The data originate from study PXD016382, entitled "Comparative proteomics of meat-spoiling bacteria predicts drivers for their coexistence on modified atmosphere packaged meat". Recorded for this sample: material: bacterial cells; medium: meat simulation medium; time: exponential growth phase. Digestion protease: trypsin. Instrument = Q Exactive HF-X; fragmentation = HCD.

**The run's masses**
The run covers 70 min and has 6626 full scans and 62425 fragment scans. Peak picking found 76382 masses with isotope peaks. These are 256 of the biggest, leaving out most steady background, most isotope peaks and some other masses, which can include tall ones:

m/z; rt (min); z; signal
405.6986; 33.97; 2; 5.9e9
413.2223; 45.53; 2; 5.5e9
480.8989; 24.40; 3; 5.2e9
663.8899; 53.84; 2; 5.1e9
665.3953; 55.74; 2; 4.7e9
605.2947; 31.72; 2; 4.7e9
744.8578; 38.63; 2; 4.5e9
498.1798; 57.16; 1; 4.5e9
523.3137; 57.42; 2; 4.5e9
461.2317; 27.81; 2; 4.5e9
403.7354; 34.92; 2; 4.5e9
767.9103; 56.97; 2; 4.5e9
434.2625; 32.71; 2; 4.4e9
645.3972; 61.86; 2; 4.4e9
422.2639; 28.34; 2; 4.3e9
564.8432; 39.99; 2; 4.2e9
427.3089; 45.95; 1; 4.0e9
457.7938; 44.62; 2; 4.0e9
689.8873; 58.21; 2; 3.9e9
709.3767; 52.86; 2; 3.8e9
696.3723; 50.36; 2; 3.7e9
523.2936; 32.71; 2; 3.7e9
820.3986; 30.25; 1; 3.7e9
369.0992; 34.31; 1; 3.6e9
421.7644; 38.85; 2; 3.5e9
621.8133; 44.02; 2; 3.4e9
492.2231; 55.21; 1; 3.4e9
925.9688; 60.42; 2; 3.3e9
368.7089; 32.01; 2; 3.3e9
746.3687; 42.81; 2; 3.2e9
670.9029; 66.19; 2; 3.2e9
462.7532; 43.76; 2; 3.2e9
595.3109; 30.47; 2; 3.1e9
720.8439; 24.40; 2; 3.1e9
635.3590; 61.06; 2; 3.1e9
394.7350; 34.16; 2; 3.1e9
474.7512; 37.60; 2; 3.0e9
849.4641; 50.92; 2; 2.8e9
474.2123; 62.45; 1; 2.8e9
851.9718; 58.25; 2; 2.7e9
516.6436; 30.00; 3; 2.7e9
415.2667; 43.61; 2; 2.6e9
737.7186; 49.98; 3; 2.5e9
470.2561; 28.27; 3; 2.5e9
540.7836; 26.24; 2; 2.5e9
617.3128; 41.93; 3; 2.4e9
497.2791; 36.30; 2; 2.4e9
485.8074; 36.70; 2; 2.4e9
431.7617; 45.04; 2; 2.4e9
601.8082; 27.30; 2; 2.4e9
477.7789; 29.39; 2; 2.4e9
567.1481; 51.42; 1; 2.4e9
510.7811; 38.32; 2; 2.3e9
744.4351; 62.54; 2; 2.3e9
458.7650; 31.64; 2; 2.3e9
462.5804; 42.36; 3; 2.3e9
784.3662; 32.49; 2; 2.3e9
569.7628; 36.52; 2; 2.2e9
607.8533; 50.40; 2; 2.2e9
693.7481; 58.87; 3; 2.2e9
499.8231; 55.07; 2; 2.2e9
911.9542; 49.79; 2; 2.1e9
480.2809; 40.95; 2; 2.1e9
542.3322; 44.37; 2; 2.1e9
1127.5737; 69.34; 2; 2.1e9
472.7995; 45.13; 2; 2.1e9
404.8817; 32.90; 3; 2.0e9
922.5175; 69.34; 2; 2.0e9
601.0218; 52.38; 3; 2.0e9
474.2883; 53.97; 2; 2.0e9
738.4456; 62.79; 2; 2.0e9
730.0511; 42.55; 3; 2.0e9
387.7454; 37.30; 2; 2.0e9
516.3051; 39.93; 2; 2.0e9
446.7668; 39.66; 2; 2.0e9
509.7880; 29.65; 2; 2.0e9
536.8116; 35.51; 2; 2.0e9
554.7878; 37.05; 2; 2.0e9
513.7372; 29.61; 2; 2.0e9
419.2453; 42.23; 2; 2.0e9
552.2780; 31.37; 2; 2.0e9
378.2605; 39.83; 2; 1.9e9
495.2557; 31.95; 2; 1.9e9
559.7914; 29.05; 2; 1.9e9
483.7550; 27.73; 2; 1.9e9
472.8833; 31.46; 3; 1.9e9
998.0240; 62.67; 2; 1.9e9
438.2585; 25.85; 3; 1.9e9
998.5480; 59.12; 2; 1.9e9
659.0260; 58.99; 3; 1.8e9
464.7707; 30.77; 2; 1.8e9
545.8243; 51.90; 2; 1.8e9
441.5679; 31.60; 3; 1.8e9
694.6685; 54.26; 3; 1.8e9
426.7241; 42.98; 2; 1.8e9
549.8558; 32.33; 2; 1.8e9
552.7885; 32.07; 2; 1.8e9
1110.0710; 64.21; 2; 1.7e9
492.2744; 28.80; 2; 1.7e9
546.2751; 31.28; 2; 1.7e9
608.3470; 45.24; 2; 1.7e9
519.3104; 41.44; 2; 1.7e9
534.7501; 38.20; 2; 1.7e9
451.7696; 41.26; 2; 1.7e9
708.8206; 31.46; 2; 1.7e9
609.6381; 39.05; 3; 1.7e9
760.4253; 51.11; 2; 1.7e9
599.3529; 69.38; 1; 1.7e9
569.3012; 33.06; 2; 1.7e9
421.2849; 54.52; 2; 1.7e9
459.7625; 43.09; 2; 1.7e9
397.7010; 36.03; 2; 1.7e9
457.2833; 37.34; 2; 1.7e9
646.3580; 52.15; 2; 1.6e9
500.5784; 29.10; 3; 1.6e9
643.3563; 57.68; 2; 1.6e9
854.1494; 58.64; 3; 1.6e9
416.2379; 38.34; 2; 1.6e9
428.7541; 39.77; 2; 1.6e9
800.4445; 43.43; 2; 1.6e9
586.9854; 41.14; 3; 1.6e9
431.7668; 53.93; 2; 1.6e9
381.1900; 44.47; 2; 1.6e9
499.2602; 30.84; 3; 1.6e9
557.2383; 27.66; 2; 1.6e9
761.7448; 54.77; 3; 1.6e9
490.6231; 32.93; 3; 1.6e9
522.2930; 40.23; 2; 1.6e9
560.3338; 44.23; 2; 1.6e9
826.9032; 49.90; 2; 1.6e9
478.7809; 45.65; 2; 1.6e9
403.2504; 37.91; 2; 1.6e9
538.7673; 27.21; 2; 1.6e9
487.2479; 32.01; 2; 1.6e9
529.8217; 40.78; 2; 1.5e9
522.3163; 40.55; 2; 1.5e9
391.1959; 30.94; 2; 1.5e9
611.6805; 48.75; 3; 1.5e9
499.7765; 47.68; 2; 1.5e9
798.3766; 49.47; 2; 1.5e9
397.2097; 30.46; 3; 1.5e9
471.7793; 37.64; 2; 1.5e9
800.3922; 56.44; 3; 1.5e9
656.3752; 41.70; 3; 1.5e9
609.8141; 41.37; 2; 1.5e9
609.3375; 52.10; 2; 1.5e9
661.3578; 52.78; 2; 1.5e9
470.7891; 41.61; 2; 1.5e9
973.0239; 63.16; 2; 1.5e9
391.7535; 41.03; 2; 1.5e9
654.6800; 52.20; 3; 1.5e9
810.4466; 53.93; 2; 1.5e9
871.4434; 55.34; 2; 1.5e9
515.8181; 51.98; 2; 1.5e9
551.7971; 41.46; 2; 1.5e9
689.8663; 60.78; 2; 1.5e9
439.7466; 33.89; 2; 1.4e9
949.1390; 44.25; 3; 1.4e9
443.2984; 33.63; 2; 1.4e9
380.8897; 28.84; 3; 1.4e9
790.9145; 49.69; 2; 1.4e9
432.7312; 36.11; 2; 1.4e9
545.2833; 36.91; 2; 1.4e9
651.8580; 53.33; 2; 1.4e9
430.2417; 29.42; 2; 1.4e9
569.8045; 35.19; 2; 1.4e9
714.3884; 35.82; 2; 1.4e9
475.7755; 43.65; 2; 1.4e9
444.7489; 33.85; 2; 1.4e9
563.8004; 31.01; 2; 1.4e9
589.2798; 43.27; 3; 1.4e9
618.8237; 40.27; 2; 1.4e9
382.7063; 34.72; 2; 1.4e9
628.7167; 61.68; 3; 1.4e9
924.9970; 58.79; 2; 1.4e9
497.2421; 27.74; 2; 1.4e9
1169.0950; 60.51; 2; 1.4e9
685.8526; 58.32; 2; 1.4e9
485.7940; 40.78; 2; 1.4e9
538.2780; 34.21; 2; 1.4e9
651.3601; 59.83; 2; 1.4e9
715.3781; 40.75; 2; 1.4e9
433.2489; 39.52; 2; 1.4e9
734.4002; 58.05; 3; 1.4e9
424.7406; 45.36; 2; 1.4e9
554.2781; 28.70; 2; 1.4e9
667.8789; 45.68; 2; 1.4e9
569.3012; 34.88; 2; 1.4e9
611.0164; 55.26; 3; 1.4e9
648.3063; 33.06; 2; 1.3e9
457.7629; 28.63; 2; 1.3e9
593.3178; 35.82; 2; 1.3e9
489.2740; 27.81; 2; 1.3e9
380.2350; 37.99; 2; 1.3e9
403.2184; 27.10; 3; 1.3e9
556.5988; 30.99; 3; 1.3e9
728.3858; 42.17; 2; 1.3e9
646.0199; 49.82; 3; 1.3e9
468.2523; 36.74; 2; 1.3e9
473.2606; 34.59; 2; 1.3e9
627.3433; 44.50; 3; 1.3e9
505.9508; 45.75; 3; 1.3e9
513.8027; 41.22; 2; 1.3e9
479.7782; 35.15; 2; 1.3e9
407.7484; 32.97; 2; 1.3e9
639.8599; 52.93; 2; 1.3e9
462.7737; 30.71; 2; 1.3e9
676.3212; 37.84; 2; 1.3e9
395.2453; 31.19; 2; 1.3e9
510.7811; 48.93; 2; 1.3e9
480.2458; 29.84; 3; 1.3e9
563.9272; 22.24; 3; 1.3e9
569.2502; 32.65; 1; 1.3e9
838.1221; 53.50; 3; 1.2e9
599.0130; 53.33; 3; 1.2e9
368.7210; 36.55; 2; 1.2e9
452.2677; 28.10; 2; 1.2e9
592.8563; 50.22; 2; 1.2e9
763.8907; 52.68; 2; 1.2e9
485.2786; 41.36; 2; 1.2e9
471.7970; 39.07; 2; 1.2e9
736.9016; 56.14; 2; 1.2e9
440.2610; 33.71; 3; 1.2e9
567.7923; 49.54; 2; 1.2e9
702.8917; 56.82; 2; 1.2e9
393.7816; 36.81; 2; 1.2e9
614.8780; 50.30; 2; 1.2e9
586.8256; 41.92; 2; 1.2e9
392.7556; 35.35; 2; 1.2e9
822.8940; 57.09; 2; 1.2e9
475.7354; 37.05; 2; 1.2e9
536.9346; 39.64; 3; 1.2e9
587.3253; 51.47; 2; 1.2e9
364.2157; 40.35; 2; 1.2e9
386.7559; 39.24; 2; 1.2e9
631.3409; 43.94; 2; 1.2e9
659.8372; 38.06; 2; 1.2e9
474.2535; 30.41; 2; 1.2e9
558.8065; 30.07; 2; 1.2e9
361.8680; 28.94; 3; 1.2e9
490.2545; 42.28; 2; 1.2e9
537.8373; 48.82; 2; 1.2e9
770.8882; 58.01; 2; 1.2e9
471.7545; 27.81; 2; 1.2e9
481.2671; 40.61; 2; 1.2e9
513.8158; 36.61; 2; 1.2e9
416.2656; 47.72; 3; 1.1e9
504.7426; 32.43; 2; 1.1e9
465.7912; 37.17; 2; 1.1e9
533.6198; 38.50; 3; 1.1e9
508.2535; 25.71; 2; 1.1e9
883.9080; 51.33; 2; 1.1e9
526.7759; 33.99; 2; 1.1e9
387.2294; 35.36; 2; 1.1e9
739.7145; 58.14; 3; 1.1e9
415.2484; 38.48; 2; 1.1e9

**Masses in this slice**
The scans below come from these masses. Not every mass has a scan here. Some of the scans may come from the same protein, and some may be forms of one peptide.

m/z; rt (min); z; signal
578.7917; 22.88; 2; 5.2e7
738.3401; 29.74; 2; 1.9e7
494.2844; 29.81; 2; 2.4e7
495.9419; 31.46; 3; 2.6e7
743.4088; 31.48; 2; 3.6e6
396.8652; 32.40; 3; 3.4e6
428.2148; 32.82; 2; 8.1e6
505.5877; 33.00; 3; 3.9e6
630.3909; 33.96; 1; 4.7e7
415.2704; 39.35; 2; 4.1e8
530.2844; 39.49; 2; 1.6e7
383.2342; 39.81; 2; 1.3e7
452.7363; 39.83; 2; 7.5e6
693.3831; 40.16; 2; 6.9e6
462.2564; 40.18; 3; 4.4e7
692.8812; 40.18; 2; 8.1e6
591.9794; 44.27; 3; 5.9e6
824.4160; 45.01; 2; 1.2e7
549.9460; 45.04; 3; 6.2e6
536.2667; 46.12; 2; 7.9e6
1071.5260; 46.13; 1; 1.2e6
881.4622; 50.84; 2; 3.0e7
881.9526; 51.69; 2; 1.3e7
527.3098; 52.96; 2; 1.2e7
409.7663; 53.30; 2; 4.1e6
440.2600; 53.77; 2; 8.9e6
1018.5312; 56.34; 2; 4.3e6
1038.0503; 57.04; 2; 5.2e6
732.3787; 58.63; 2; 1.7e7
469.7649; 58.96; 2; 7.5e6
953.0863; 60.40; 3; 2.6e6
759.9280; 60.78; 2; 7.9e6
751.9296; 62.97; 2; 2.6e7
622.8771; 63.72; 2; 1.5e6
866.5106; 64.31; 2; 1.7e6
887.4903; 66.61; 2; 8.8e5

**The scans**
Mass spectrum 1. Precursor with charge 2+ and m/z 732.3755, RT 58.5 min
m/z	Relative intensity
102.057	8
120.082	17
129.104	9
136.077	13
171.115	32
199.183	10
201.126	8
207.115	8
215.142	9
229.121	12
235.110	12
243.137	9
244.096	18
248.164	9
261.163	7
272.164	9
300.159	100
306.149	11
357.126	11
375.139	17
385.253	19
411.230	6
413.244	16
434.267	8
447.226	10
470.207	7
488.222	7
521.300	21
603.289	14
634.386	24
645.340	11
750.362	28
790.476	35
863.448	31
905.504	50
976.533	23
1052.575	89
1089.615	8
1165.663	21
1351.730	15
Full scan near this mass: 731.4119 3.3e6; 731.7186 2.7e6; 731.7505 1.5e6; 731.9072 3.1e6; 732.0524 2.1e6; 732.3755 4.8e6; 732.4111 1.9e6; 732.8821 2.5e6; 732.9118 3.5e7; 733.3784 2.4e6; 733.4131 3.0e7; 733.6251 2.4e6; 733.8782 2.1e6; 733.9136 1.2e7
Labelled peaks:
ion	m/z
a1	102.057
immonium F	120.082
b2	244.096
b3-H2O	357.126
b3	375.139
b4-H2O	470.207
b4	488.222
y5	603.289
y6	750.362
y7	863.448
y8	976.533
y9	1089.615
Sequence: ENMLLLFANENR
Est. probability: 90%
Could also be: nothing close
Apparently also in the isolation window: IGEIFDGVISSVTK, 2+, precursor 732.91. Ions: b2 171.115, y2 248.164, b3 300.159, b4 413.244, y4 434.267, y5 521.300, y6 634.386, y8 790.476, y9 905.504, y10 1052.575, y11 1165.663, y13 1351.730

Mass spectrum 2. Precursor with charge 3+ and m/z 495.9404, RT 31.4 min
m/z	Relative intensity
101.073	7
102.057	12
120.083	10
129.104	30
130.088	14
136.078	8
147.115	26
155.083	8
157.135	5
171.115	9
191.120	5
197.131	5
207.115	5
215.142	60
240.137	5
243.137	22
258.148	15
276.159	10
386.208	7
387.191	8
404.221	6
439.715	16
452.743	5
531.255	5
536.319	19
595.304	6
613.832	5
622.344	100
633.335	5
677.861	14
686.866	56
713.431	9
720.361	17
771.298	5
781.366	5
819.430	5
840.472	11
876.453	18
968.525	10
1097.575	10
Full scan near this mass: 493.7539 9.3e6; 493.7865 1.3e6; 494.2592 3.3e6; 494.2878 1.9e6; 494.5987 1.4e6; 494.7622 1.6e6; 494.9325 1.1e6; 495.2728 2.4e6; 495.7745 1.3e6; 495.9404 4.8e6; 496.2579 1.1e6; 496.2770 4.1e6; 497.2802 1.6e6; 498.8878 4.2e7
Labelled peaks:
ion	m/z
immonium Q	101.073
immonium E	102.057
y1-H2O	129.104
y1-NH3	130.088
y1	147.115
a2	215.142
b2	243.137
y2-H2O	258.148
y2	276.159
y3-H2O	386.208
y3	404.221
y9^2	536.319
y11-NH3^2	613.832
y11^2	622.344
y12-H2O^2	677.861
y12^2	686.866
y6	713.431
Sequence: LEGDTTRPLVQEK
Est. probability: 99%
Could also be: nothing close

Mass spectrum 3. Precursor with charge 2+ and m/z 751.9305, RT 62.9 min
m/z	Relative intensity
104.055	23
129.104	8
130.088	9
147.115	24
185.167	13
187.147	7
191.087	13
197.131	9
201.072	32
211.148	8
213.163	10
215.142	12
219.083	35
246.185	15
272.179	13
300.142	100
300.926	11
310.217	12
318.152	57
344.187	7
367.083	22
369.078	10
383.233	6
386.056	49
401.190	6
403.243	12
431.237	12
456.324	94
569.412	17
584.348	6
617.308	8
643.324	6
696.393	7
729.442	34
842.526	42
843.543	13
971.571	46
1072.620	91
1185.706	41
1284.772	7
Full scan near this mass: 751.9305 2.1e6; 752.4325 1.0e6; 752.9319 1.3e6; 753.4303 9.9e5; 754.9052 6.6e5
Labelled peaks:
ion	m/z
immonium M	104.055
y1-H2O	129.104
y1-NH3	130.088
y1	147.115
int(VL-CO)	185.167
int(LT-CO)	187.147
a2	191.087
int(LT-H2O)	197.131
b2-H2O	201.072
int(LP)	211.148
int(VL)	213.163
int(LT)	215.142
b2	219.083
y2	246.185
b3-H2O	300.142
int(PLV)	310.217
b3	318.152
int(LTE)	344.187
a4	403.243
b4	431.237
y4	456.324
y5	569.412
y10-H2O^2	584.348
b6-H2O	643.324
y6	729.442
y7	842.526
y8	971.571
y9	1072.620
y10	1185.706
y11	1284.772
Sequence: MSVLTELC(cam)LPLVK
Est. probability: 99%
Could also be: nothing close

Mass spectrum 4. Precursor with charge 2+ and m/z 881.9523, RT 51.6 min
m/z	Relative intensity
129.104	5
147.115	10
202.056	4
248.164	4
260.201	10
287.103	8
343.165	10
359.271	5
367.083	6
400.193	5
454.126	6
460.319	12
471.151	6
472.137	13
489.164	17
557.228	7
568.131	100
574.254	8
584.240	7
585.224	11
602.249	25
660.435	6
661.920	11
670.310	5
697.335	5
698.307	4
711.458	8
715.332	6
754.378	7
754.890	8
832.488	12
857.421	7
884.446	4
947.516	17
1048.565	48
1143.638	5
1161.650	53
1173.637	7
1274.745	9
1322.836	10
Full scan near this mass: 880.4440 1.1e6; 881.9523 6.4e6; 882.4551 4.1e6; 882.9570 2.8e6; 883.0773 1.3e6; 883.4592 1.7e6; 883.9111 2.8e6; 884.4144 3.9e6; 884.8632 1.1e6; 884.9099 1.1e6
Labelled peaks:
ion	m/z
y1-H2O	129.104
y1	147.115
y2	260.201
int(N(deam)GN)	287.103
y3	359.271
y4	460.319
b5-H2O	471.151
b5-NH3	472.137
b5	489.164
a6	574.254
b6-H2O	584.240
b6-NH3	585.224
b6	602.249
y6	660.435
b7-NH3	698.307
b7	715.332
y8	832.488
y9	947.516
y10	1048.565
y11-H2O	1143.638
y11	1161.650
y12	1274.745
Sequence: DSN(deam)GNILTDGDTVTVIK
Est. probability: 95%
Could also be: nothing close

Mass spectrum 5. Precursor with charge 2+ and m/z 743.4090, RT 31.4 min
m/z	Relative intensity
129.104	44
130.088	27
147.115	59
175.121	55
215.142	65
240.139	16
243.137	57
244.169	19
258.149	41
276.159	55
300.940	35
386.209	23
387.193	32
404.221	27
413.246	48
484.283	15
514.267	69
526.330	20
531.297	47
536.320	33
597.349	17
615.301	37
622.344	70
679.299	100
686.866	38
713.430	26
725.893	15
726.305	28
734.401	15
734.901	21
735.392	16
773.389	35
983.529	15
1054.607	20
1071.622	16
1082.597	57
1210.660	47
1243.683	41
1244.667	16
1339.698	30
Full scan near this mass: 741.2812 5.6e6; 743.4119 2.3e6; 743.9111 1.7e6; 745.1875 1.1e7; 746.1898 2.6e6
The same neutral mass as scan 2, at another charge and at about the same time. Shared peaks include scan 2's b2, y1, y2, y3, y6, y9^2, y11^2 and y12^2.
Labelled peaks:
ion	m/z
y1-H2O	129.104
y1-NH3	130.088
y1	147.115
a2	215.142
b2	243.137
y2-H2O	258.149
y2	276.159
y3-H2O	386.209
y3	404.221
y9^2	536.320
y11^2	622.344
y12^2	686.866
y6	713.430
precursor-H2O^2	734.401
precursor-NH3^2	734.901
b7	773.389
b9	983.529
y9-NH3	1054.607
y9	1071.622
b10	1082.597
b11	1210.660
y11	1243.683
b12	1339.698
Sequence: LEGDTTRPLVQEK
Est. probability: 99%
Could also be: nothing close

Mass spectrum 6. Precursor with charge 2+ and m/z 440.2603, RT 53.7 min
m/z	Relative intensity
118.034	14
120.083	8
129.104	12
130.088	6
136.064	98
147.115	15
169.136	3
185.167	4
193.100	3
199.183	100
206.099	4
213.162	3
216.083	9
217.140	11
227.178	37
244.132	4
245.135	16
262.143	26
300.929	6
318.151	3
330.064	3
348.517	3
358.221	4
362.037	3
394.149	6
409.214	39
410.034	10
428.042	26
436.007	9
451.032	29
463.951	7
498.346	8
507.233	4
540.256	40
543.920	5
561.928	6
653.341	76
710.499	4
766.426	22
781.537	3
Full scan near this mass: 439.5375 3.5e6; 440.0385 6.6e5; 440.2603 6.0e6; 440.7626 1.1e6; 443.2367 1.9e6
Labelled peaks:
ion	m/z
immonium F	120.083
y1-H2O	129.104
y1-NH3	130.088
y1	147.115
a2	199.183
int(IM-CO)	217.140
b2	227.178
y2-H2O	244.132
int(IM)	245.135
y2	262.143
int(LIM)	358.221
int(MFD)	394.149
y3	409.214
int(IMFD)	507.233
y4	540.256
y5	653.341
y6	766.426
Sequence: LLIMFDK
Est. probability: 99%
Could also be: nothing close

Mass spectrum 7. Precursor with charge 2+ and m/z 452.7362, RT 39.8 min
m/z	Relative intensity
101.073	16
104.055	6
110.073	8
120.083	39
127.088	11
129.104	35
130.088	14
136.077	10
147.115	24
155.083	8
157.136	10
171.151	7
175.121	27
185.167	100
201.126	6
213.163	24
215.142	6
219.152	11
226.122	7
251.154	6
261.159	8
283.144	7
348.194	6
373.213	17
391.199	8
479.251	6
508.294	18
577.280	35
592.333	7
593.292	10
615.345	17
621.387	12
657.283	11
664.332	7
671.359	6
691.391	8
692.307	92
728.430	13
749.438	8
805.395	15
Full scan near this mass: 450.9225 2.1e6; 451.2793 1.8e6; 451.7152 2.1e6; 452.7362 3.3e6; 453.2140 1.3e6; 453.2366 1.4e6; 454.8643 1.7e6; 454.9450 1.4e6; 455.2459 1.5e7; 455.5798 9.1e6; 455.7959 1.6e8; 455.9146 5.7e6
Labelled peaks:
ion	m/z
y1	175.121
a2	185.167
b2	213.163
y3	391.199
y4	577.280
y5	692.307
y6	805.395
Sequence: VIDWTDR
Est. probability: 99%
Could also be: nothing close

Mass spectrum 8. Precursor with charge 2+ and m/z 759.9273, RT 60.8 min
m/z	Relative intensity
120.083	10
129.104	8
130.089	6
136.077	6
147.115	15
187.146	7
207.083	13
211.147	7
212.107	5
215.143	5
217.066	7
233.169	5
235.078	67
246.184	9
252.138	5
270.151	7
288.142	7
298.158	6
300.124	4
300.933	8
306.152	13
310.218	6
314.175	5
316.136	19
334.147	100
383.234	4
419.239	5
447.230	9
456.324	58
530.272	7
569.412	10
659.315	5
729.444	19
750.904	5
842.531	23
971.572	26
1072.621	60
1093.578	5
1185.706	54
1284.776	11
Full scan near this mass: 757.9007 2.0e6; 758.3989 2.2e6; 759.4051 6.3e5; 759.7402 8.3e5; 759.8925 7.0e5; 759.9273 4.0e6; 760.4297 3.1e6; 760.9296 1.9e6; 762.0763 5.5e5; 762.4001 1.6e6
Compared with scan 3, this peptide measures about 15.99 Da heavier. Shared peaks include scan 3's y4, y5, y6, y7, y8, y9, y10 and y11. Shifted by that mass: that scan's b2 to 235.078, b3 to 334.147, b4 to 447.230.
Labelled peaks:
ion	m/z
y1-H2O	129.104
y1-NH3	130.089
y1	147.115
int(LT-CO)	187.146
a2	207.083
int(LP)	211.147
int(LT)	215.143
b2-H2O	217.066
b2	235.078
y2	246.184
b3-CH4SO	270.151
a3	306.152
int(PLV)	310.218
b3-H2O	316.136
b3	334.147
b4-CH4SO	383.234
a4	419.239
b4	447.230
y4	456.324
b5-H2O	530.272
y5	569.412
b6-H2O	659.315
y6	729.444
y7	842.531
y8	971.572
y9	1072.621
y10	1185.706
y11	1284.776
Sequence: M(ox)SVLTELC(cam)LPLVK
Est. probability: 99%
Could also be: nothing close

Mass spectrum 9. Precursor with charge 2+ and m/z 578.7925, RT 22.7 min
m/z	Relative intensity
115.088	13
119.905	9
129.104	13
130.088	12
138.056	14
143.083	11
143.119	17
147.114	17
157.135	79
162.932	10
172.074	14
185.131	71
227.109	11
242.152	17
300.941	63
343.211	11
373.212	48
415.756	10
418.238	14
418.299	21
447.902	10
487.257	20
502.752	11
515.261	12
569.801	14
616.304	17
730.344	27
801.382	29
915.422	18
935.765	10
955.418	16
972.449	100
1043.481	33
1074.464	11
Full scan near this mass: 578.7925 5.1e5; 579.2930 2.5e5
Labelled peaks: none
Sequence: no reliable match

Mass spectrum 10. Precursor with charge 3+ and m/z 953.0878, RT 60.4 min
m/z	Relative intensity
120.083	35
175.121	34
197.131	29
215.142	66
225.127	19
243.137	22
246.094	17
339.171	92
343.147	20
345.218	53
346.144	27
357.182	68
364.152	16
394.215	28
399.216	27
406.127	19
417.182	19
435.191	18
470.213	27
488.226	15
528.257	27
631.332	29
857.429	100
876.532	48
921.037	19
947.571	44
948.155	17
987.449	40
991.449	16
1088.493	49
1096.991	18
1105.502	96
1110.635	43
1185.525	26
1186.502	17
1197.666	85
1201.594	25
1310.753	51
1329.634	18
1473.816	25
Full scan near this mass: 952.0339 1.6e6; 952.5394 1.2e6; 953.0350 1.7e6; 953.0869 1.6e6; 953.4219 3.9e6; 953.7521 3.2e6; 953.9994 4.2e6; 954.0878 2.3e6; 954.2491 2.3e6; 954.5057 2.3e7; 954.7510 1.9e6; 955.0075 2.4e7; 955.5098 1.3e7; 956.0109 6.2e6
Labelled peaks:
ion	m/z
immonium F	120.083
y1	175.121
a2	215.142
b2-H2O	225.127
b2	243.137
int(NM)	246.094
b3-H2O	339.171
int(PMN)	343.147
b3	357.182
y3	399.216
int(NMC(cam))	406.127
b4-H2O	470.213
b4	488.226
y4	528.257
y8	987.449
y16^2	991.449
y9	1088.493
y18-NH3^2	1096.991
y18^2	1105.502
y19^2	1185.525
y11	1329.634
Sequence: EINMC(cam)PMNFFEDQLTGC(cam)EIESHR
Est. probability: 99%
Could also be: nothing close

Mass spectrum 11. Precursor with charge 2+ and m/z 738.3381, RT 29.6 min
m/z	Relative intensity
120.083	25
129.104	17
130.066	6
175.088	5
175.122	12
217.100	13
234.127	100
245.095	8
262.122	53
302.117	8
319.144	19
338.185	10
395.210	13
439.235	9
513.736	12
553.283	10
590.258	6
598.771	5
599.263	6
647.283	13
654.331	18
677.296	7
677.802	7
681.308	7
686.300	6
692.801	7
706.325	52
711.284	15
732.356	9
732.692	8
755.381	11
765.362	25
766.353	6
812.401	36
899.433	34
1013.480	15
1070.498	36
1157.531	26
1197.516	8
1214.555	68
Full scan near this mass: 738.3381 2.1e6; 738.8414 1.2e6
Labelled peaks:
ion	m/z
immonium F	120.083
y1	175.122
a2	234.127
b2-NH3	245.095
b2	262.122
b3-NH3	302.117
b3	319.144
y2	338.185
y3	439.235
y4	553.283
y12-H2O^2	598.771
y12-NH3^2	599.263
y5	654.331
y13^2	681.308
y6	755.381
y7	812.401
y8	899.433
y9	1013.480
y10	1070.498
y11	1157.531
y12-NH3	1197.516
y12	1214.555
Sequence: NFGSGNSGTTNTYR
Est. probability: 99%
Could also be: nothing close

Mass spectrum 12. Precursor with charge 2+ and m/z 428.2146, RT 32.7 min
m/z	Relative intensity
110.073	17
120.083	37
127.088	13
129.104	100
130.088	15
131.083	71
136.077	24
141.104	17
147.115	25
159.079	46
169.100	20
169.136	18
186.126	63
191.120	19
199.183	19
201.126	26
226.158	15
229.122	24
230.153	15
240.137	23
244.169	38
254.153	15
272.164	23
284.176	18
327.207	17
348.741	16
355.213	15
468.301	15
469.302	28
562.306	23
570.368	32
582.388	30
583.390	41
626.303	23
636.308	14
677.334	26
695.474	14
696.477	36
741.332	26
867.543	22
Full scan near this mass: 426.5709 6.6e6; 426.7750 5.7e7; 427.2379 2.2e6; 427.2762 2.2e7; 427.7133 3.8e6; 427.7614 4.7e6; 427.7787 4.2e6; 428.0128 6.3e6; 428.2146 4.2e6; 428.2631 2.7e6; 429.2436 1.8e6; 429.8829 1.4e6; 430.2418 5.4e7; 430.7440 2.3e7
Labelled peaks:
ion	m/z
immonium F	120.083
y1-NH3	130.088
y1	147.115
a2	201.126
b2	229.122
y6	626.303
y7	741.332
Sequence: IDGFGAM(ox)K selected as M+1
Est. probability: 45%
Could also be: nothing close

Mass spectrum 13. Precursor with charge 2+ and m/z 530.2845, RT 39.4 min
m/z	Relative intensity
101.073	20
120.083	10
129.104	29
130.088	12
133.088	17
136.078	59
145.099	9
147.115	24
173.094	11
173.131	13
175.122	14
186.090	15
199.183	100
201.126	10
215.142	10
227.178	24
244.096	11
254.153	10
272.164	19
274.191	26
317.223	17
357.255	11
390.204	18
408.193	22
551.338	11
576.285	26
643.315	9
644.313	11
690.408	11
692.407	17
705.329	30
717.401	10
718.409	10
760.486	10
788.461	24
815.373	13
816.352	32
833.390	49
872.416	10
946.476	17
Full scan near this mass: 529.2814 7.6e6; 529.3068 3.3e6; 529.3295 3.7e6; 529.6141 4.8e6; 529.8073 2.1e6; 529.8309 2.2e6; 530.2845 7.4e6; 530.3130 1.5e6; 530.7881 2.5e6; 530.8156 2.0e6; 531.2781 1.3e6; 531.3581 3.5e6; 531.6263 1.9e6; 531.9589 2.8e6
Labelled peaks:
ion	m/z
immonium Q	101.073
y1-H2O	129.104
y1-NH3	130.088
y1	147.115
a2	199.183
b2	227.178
int(NE)	244.096
y3	390.204
y6-H2O^2	408.193
y4	576.285
y5	705.329
y6-H2O	815.373
y6	833.390
y7	946.476
Sequence: LLQEWNEK
Est. probability: 99%
Could also be: nothing close

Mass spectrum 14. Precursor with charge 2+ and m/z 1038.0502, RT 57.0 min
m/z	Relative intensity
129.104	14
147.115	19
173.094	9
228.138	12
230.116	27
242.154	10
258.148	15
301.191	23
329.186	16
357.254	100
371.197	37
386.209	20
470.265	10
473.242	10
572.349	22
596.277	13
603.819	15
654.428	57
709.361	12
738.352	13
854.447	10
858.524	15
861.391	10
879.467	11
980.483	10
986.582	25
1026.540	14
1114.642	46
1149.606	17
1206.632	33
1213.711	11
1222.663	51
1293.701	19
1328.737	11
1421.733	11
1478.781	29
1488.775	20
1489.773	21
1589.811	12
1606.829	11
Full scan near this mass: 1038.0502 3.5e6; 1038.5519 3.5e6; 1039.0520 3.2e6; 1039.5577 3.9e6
Labelled peaks:
ion	m/z
y1-H2O	129.104
y1	147.115
int(VQ)	228.138
b3	258.148
int(QSL)	329.186
y3	357.254
b4	386.209
b5	473.242
y6	654.428
y8	858.524
b8	861.391
y10	986.582
y12	1114.642
y13	1213.711
y14	1328.737
y15	1488.775
y15+i	1489.773
Sequence: TGVQSLC(cam)DVGAGAGFPSIPLK selected as M+1
Est. probability: 99%
Could also be: nothing close

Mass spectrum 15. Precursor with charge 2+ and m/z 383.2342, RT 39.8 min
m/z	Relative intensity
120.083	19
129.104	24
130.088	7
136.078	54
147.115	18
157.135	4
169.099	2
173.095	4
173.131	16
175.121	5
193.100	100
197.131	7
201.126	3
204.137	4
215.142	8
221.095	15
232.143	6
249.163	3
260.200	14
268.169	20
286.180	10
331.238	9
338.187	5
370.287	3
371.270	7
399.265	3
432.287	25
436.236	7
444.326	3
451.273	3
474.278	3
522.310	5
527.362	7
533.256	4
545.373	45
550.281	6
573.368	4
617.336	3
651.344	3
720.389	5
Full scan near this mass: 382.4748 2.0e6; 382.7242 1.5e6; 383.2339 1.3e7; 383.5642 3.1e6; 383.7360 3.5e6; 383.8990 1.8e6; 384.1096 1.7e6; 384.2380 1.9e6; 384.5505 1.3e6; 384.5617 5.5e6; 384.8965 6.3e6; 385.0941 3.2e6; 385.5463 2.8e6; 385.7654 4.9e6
Labelled peaks:
ion	m/z
y1-H2O	129.104
y1-NH3	130.088
immonium Y	136.078
y1	147.115
int(TA)	173.095
a2	193.100
int(LT-H2O)	197.131
int(LT)	215.142
b2	221.095
y2	260.200
int(LTA-H2O)	268.169
int(LTA)	286.180
y3	331.238
int(LTAI)	399.265
y4	432.287
y5-H2O	527.362
y5	545.373
Sequence: GYLTAIK
Est. probability: 98%
Could also be: nothing close

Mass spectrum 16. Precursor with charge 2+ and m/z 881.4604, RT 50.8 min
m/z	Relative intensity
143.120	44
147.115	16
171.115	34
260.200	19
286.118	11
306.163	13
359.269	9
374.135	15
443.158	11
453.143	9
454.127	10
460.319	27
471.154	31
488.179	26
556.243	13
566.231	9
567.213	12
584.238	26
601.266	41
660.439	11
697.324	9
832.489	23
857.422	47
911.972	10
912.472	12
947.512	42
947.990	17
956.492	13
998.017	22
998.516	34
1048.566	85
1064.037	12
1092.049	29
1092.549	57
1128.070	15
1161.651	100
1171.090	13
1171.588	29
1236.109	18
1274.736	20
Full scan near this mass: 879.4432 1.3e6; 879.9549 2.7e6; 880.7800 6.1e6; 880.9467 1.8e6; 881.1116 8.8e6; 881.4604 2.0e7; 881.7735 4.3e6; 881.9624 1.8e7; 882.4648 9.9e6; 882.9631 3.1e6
Relative to scan 4, the neutral mass is about 0.98 Da lighter. Shared peaks include that scan's y3, y4, y6, y8, y9, y10, y11 and y12. Moved by the same mass: that scan's b5 to 488.179, b6 to 601.266.
Labelled peaks:
ion	m/z
y1	147.115
y2	260.200
int(NGN)	286.118
y3	359.269
b4	374.135
y4	460.319
b5-NH3	471.154
b5	488.179
b6-NH3	584.238
b6	601.266
y6	660.439
b7-NH3	697.324
y8	832.489
y9	947.512
y10	1048.566
y11	1161.651
y12	1274.736
Sequence: DSNGNILTDGDTVTVIK
Est. probability: 99%
Could also be: nothing close

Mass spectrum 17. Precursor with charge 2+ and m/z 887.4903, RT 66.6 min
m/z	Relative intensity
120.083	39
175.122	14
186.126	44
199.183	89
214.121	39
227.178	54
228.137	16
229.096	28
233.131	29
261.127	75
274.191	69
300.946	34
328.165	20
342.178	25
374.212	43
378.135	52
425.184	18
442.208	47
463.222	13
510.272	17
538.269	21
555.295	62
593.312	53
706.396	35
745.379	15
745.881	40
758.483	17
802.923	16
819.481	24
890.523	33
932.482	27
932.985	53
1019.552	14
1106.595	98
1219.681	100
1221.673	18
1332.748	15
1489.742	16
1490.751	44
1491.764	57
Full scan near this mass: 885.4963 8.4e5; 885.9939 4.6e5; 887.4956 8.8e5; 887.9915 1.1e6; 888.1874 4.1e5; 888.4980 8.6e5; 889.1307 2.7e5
Labelled peaks: none
Sequence: not identified

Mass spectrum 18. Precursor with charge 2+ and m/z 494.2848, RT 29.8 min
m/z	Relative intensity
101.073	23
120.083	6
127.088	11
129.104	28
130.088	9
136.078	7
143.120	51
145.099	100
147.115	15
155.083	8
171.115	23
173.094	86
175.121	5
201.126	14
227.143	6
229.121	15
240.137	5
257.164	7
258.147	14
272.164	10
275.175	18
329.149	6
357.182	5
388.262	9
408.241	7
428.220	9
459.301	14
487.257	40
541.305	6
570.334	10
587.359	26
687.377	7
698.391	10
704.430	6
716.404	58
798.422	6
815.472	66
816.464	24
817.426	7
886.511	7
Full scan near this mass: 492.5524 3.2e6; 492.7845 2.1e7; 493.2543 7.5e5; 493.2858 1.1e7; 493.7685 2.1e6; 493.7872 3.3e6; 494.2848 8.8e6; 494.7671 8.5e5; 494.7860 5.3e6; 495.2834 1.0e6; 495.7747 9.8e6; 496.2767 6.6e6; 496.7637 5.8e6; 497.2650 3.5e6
Labelled peaks:
ion	m/z
immonium Q	101.073
y1-H2O	129.104
y1-NH3	130.088
int(AV-CO)	143.120
a2	145.099
y1	147.115
b2-H2O	155.083
int(AV)	171.115
b2	173.094
int(VE-CO)	201.126
int(VE)	229.121
y2-H2O	257.164
y2-NH3	258.147
b3	272.164
y2	275.175
int(EQA)	329.149
int(VEQ)	357.182
y3	388.262
y7^2	408.241
int(AVEQ)	428.220
y4	459.301
y5-NH3	570.334
y5	587.359
y6-H2O	698.391
y6	716.404
y7	815.472
y8	886.511
Sequence: TAVEQAIQK
Est. probability: 99%
Could also be: nothing close

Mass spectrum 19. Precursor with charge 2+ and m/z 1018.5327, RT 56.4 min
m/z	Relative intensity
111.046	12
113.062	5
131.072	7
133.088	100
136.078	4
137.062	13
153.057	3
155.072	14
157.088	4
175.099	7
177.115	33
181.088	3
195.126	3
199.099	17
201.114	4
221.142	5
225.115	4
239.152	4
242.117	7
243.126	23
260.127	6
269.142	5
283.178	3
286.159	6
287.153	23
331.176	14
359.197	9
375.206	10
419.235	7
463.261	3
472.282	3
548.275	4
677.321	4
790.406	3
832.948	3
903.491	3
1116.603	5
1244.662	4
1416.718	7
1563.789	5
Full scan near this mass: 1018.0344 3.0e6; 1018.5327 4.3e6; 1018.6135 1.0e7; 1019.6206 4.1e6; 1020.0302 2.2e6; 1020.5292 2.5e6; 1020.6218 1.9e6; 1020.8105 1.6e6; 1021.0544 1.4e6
Labelled peaks:
ion	m/z
b3-H2O	242.117
b3	260.127
b4	359.197
b5	472.282
y5	548.275
y6	677.321
y7	790.406
y8	903.491
y11	1116.603
y13	1244.662
y15	1416.718
y16	1563.789
Sequence: STAVLFGDGAGGVLLEANSEK selected as M+1
Est. probability: 99%
Could also be: nothing close

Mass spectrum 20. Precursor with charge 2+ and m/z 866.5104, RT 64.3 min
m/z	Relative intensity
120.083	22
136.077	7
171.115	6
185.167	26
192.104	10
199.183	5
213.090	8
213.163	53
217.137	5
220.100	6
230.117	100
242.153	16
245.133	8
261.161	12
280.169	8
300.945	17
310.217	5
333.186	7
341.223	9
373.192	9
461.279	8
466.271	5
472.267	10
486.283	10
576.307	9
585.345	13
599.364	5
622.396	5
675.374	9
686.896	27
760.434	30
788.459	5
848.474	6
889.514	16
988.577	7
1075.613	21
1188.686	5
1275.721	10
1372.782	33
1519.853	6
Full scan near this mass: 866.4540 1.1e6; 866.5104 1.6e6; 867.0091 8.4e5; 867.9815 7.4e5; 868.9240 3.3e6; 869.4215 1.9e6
Labelled peaks:
ion	m/z
immonium F	120.083
a2	185.167
b2	213.163
int(FP-CO)	217.137
int(FP)	245.133
y2	261.161
y4	461.279
y9-NH3^2	486.283
y5	576.307
y6	675.374
y13^2	686.896
y14^2	760.434
y7	788.459
y8	889.514
y9	988.577
y10	1075.613
y11	1188.686
y12	1275.721
y13	1372.782
y14	1519.853
Sequence: IVFPSLSVTIVDSLNK
Est. probability: 99%
Could also be: nothing close

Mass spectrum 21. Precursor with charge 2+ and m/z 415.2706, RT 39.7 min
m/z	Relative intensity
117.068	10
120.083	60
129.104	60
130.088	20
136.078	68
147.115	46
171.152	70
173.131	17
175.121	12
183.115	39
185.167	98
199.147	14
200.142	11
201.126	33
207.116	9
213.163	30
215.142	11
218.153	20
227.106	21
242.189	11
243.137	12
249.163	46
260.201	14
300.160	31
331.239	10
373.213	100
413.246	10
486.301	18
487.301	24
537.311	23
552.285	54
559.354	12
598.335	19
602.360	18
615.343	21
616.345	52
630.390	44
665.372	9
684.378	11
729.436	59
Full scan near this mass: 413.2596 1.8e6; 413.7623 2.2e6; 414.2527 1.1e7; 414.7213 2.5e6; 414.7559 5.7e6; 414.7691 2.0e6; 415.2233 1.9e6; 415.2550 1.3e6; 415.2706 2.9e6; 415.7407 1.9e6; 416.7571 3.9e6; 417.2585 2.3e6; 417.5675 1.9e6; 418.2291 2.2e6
Labelled peaks:
ion	m/z
y1-H2O	129.104
y1-NH3	130.088
y1	147.115
a2	171.152
b2	199.147
y2-H2O	200.142
y2-NH3	201.126
y2	218.153
int(DAL)	300.160
y3	331.239
int(DALI)	413.246
y6	630.390
Sequence: VVDALIAK selected as M+1
Est. probability: 85%
Could also be: nothing close

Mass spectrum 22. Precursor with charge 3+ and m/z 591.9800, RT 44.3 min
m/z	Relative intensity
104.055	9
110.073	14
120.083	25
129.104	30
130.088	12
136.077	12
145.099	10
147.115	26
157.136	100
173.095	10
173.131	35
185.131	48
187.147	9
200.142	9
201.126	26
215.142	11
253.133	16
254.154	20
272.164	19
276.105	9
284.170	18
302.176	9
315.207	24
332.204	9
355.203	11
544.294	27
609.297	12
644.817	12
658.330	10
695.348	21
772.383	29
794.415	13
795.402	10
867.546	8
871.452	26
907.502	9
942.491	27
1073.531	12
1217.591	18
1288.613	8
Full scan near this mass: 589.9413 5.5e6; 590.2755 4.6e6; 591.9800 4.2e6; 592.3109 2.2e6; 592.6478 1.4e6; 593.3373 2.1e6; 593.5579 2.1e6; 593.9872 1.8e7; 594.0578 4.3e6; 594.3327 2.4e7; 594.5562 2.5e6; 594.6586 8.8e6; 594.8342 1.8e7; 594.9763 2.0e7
Labelled peaks:
ion	m/z
immonium M	104.055
immonium H	110.073
y1-H2O	129.104
y1-NH3	130.088
immonium Y	136.077
int(TA-CO)	145.099
y1	147.115
a2	157.136
int(TA)	173.095
int(LS-CO)	173.131
b2	185.131
int(LT-CO)	187.147
int(LS)	201.126
int(LT)	215.142
b3-H2O	254.154
b3	272.164
int(GSM)	276.105
int(SLT)	302.176
y4	544.294
y11^2	609.297
y12^2	644.817
y13^2	695.348
y6	772.383
y15^2	795.402
y7	871.452
y8	942.491
y9	1073.531
y11	1217.591
y12	1288.613
Sequence: ALSLTAGSMAVNNPYHK
Est. probability: 99%
Could also be: nothing close

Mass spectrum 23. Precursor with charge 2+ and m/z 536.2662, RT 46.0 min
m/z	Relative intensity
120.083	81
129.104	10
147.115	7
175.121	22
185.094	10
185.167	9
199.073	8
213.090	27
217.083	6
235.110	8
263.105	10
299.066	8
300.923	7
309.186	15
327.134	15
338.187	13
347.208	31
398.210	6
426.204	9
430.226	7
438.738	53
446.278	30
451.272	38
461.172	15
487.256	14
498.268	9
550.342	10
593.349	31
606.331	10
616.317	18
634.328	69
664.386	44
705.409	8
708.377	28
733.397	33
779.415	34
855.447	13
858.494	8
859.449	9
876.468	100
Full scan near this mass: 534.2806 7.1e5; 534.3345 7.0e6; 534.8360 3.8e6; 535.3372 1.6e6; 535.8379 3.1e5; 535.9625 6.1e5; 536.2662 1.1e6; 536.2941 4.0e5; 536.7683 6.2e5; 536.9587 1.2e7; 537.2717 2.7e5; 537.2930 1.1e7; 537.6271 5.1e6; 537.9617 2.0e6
Labelled peaks:
ion	m/z
immonium F	120.083
y1	175.121
b2-H2O	199.073
b2	217.083
y3	347.208
y4	446.278
b4-H2O	461.172
y5	593.349
y6	708.377
y7	855.447
Sequence: ESFDFVTAR
Est. probability: 99%
Could also be: nothing close
Apparently also in the isolation window: KAAESFVPDNVLYR, 3+, precursor 536.96. Ions: y2 338.187, y3 451.272, b5 487.256, y4 550.342, b6 634.328, y5 664.386, b7 733.397, y6 779.415, y7 876.468

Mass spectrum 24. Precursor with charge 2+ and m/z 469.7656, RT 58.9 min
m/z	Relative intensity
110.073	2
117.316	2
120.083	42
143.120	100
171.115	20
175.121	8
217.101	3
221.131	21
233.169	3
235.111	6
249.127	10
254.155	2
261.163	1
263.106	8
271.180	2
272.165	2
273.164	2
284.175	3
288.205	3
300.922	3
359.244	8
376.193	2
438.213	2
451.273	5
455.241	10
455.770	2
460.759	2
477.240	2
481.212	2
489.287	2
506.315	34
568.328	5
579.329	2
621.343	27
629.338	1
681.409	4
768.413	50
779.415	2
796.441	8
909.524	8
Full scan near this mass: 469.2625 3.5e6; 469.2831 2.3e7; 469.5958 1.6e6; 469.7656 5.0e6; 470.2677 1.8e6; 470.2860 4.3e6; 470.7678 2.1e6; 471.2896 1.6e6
Labelled peaks:
ion	m/z
immonium F	120.083
a2	143.120
b2	171.115
y1	175.121
int(IF-CO)	233.169
int(FD-CO)	235.111
int(IF)	261.163
int(FD)	263.106
y2-NH3	271.180
y2	288.205
y3	359.244
y6-NH3^2	376.193
precursor-H2O^2	460.759
int(FDFA)	481.212
y4-NH3	489.287
y4	506.315
y5	621.343
y6	768.413
Sequence: GIFDFAIR
Est. probability: 99%
Could also be: nothing close

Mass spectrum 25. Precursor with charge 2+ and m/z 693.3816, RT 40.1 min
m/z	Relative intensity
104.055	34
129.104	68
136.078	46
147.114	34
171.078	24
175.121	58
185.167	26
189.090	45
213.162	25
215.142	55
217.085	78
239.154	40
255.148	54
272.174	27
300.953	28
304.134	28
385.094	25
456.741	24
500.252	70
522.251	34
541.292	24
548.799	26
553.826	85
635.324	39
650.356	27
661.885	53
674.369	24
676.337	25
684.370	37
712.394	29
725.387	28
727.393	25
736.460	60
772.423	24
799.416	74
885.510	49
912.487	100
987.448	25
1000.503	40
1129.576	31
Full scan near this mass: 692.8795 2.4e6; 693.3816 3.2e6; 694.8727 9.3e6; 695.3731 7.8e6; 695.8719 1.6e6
Labelled peaks:
ion	m/z
y1	175.121
b2-NH3	239.154
y2-NH3	255.148
y2	272.174
b4	500.252
precursor-NH3^2	684.370
y6	772.423
y7	885.510
b8	1000.503
y9	1129.576
Sequence: VREDIVC(cam)QLPR selected as M+1
Est. probability: 99%
Could also be: nothing close

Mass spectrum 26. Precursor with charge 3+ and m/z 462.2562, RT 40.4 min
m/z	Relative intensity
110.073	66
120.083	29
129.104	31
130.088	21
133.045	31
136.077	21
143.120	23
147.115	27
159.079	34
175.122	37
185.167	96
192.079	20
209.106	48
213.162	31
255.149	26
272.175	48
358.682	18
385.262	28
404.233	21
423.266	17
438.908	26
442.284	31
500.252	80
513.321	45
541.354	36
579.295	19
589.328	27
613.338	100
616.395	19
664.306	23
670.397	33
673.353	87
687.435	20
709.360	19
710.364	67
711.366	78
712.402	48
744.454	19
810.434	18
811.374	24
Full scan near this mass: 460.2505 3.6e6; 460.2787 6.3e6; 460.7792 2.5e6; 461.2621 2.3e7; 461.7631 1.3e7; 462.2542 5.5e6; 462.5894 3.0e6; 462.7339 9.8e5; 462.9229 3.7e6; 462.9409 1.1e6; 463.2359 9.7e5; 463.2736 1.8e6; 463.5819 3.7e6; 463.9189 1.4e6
Labelled peaks:
ion	m/z
b2-NH3^2	120.083
immonium C(cam)	133.045
y1	175.122
y2-NH3	255.149
y2	272.175
y3	385.262
b4	500.252
y4	513.321
b5	613.338
y5	673.353
b6	712.402
Sequence: VREDIVC(cam)QLPR
Est. probability: 99%
Could also be: nothing close

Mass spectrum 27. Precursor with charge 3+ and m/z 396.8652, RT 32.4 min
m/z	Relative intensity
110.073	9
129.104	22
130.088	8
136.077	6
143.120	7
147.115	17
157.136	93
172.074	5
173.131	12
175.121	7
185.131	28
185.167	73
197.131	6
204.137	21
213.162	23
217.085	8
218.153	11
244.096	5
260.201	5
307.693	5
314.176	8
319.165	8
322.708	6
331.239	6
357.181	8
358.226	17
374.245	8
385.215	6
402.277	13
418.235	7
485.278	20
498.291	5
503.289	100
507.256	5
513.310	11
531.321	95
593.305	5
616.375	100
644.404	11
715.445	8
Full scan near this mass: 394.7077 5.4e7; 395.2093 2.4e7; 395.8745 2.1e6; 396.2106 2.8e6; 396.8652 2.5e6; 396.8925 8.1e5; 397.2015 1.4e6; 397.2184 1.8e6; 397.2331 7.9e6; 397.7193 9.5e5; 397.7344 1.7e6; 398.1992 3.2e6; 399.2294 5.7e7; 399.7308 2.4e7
Labelled peaks:
ion	m/z
immonium H	110.073
immonium Y	136.077
y1	175.121
Sequence: IDEQDYHIR
Est. probability: 60%
Could also be: nothing close

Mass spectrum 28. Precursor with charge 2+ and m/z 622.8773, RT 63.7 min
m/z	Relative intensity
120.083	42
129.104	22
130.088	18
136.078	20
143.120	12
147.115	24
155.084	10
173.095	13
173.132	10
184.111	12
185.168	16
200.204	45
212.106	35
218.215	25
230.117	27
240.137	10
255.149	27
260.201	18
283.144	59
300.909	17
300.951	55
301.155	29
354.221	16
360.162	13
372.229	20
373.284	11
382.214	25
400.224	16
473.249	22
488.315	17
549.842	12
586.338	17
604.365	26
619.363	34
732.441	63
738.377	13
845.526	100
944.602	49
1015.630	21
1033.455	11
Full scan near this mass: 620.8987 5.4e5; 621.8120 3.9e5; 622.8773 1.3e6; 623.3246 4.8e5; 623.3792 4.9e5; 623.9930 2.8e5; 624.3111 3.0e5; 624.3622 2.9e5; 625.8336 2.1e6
Labelled peaks:
ion	m/z
y1-H2O	129.104
y1-NH3	130.088
y1	147.115
int(TA-H2O)	155.084
int(TA)	173.095
b3-H2O	212.106
b3	230.117
y2	260.201
b4-H2O	283.144
b4	301.155
int(LMD)	360.162
a5	372.229
y3	373.284
b5-H2O	382.214
b5	400.224
int(LLMD)	473.249
y4	488.315
y10-H2O^2	549.842
y5	619.363
y6	732.441
y7	845.526
y8	944.602
y9	1015.630
Sequence: AGTAVLLMDILK
Est. probability: 99%
Could also be: nothing close

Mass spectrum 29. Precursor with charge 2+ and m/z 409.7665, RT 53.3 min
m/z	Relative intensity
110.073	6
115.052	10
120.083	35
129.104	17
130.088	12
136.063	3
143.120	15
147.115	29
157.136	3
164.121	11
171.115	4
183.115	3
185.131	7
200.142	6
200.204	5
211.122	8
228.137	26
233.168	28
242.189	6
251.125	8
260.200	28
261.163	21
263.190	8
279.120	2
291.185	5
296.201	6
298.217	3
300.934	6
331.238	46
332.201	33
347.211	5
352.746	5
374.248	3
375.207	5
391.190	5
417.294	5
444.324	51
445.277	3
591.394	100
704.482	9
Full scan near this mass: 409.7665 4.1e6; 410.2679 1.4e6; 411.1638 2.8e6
Labelled peaks:
ion	m/z
b2	115.052
immonium F	120.083
y1-H2O	129.104
y1-NH3	130.088
int(GL-CO)	143.120
y1	147.115
int(IA-CO)	157.136
int(GL)	171.115
int(IA)	185.131
a3	200.142
b3	228.137
int(LF-CO)	233.168
y2-H2O	242.189
y2	260.200
int(LF)	261.163
y5^2	296.201
int(IAL)	298.217
y3	331.238
int(FIA)	332.201
a4	347.211
y6^2	352.746
int(LFI)	374.248
b4	375.207
y4	444.324
y5	591.394
y6	704.482
Sequence: GGLFIALK
Est. probability: 99%
Could also be: nothing close

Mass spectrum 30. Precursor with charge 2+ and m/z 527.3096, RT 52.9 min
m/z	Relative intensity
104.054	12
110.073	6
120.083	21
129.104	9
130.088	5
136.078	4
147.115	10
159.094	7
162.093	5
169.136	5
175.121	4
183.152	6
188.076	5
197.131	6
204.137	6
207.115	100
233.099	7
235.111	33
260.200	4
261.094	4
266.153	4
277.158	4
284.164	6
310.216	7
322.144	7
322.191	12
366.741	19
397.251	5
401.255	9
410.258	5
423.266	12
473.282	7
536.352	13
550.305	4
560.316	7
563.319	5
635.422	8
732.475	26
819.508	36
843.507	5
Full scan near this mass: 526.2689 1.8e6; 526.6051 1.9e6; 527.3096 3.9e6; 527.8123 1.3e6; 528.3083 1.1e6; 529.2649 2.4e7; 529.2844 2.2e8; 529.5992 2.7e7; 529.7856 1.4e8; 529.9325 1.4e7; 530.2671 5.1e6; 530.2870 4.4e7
Labelled peaks:
ion	m/z
immonium F	120.083
y1-H2O	129.104
y1-NH3	130.088
immonium Y	136.078
y1	147.115
int(PV-CO)	169.136
int(PV)	197.131
a2	207.115
b2	235.111
y2	260.200
int(SPV-H2O)	266.153
int(IY)	277.158
int(SPV)	284.164
int(PVI)	310.216
b3	322.144
y6^2	366.741
int(SPVI)	397.251
y7-H2O^2	401.255
y7^2	410.258
y3	423.266
int(PVIY)	473.282
y4	536.352
y5	635.422
y6	732.475
y7	819.508
Sequence: SFSPVIYLK
Est. probability: 99%
Could also be: nothing close

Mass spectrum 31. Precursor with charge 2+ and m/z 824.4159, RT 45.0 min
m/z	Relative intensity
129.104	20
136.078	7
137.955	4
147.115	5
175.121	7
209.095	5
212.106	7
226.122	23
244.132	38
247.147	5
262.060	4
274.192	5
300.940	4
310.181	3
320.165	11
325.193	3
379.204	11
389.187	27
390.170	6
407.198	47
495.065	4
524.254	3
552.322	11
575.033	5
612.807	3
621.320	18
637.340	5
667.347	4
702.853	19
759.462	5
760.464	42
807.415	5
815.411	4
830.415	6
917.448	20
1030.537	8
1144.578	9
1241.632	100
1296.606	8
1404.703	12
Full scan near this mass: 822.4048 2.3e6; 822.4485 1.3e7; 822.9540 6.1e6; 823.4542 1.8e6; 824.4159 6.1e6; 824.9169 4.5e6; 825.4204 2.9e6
Labelled peaks:
ion	m/z
immonium Y	136.078
y1	175.121
int(PN)	212.106
b2-H2O	226.122
b2	244.132
int(PNL)	325.193
a3	379.204
b3-H2O	389.187
b3-NH3	390.170
b3	407.198
y4	552.322
y10-NH3^2	612.807
y10^2	621.320
y5	667.347
y11^2	702.853
precursor-H2O^2	815.411
y6	830.415
y7	917.448
y8	1030.537
y9	1144.578
y10	1241.632
y11	1404.703
Sequence: DKYPNLSYDTIYR
Est. probability: 99%
Could also be: nothing close

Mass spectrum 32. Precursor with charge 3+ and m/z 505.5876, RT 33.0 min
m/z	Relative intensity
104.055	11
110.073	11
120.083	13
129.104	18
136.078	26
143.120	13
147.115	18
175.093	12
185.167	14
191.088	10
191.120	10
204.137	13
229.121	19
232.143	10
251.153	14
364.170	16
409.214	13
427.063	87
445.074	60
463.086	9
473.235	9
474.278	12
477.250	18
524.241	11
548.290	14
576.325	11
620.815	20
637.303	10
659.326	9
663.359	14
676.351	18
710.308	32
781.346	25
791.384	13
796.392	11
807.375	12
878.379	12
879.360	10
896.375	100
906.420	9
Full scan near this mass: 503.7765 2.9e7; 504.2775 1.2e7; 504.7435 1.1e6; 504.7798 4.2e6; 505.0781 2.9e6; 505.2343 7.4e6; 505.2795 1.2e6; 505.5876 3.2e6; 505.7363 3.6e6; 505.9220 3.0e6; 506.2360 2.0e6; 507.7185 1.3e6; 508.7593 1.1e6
Labelled peaks:
ion	m/z
immonium H	110.073
y1-H2O	129.104
y1	147.115
y2	204.137
b2	251.153
y3	364.170
y5	576.325
b6	637.303
y6	663.359
Sequence: HLAEGENTSVLC(cam)GK
Est. probability: 99%
Could also be: nothing close
Apparently also in the isolation window: INAGEDFDK, 2+, precursor 504.74. Ions: y3 409.214, y4 524.241, y6 710.308, y7 781.346

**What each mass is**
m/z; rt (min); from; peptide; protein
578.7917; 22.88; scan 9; unassigned; -
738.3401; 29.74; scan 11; NFGSGNSGTTNTYR; plsY
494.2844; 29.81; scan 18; TAVEQAIQK; Fur family transcriptional regulator (A0AAW9K0D1)
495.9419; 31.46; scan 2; LEGDTTRPLVQEK; aroK
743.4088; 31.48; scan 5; LEGDTTRPLVQEK; aroK
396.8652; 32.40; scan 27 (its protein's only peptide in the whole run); IDEQDYHIR (uncertain); NUDIX hydrolase (A0AAW9JTQ9), if the peptide is right (rests on one peptide)
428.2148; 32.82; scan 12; IDGFGAM(ox)K selected as M+1 (only a guess); Protein YjdM (A0AAW9K8Z7), if the peptide is right
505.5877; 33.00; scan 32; HLAEGENTSVLC(cam)GK; fabH
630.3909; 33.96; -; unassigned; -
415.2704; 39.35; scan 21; VVDALIAK selected as M+1; gpmI
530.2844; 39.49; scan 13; LLQEWNEK; rsmG
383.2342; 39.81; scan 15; GYLTAIK; Protein YjdM (A0AAW9K8Z7)
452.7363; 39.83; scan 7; VIDWTDR; fabH
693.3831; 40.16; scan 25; VREDIVC(cam)QLPR selected as M+1; rsmG
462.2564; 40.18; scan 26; VREDIVC(cam)QLPR; rsmG
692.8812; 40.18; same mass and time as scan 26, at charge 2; VREDIVC(cam)QLPR; rsmG
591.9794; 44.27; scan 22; ALSLTAGSMAVNNPYHK; fabH
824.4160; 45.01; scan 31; DKYPNLSYDTIYR; Fur family transcriptional regulator (A0AAW9K0D1)
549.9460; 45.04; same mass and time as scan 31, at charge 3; DKYPNLSYDTIYR; Fur family transcriptional regulator (A0AAW9K0D1)
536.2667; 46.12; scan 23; ESFDFVTAR; rsmG
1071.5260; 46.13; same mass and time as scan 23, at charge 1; ESFDFVTAR; rsmG
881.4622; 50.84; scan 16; DSNGNILTDGDTVTVIK; Protein YjdM (A0AAW9K8Z7)
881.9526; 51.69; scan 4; DSN(deam)GNILTDGDTVTVIK; Protein YjdM (A0AAW9K8Z7)
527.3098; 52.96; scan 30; SFSPVIYLK; aroK
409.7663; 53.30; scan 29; GGLFIALK; rsmG
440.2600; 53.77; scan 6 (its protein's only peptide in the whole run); LLIMFDK; PIL3_5 (A0A1Z5AZ60) (rests on one peptide)
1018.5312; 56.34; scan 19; STAVLFGDGAGGVLLEANSEK selected as M+1; fabH
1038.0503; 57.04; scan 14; TGVQSLC(cam)DVGAGAGFPSIPLK selected as M+1; rsmG
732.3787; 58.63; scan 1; ENMLLLFANENR; Fur family transcriptional regulator (A0AAW9K0D1)
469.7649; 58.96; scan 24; GIFDFAIR; fabH
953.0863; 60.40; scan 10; EINMC(cam)PMNFFEDQLTGC(cam)EIESHR; Fur family transcriptional regulator (A0AAW9K0D1)
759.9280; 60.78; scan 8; M(ox)SVLTELC(cam)LPLVK; rsmG
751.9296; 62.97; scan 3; MSVLTELC(cam)LPLVK; rsmG
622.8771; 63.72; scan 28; AGTAVLLMDILK; plsY
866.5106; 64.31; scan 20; IVFPSLSVTIVDSLNK; rsmG
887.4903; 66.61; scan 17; unassigned; -

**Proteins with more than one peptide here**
- Scans 1, 10, 18 and 31: 4 peptides of Fur family transcriptional regulator (RAK27_04890, A0AAW9K0D1). These scans cover residues 2-10, 23-34, 47-59 and 104-126 of its 139 residues.
- Scans 2, 5 and 30: 2 peptides of Shikimate kinase (aroK, A0AAW9JY74). These scans cover residues 92-100 and 110-122 of its 167 residues.
- Scans 3, 8, 13, 14, 20, 23, 25, 26 and 29: 7 peptides of Ribosomal RNA small subunit methyltransferase G (rsmG, A0AAW9JVH6). These scans cover residues 31-38, 69-105, 140-148, 153-165, 167-174 and 196-206 of its 238 residues.
- Scans 4, 15 and 16: 2 peptides of Protein YjdM (RAK27_14965, A0AAW9K8Z7). These scans cover residues 47-63 and 69-75 of its 116 residues. Scan 12 may belong here too.
- Scans 7, 19, 22, 24 and 32: 5 peptides of Beta-ketoacyl-[acyl-carrier-protein] synthase III (fabH, A0AAW9JUG5). These scans cover residues 43-56, 144-171, 186-202 and 217-224 of its 325 residues.
- Scans 11 and 28: 2 peptides of Glycerol-3-phosphate acyltransferase (plsY, A0AAW9JY20). These scans cover residues 47-60 and 66-77 of its 217 residues.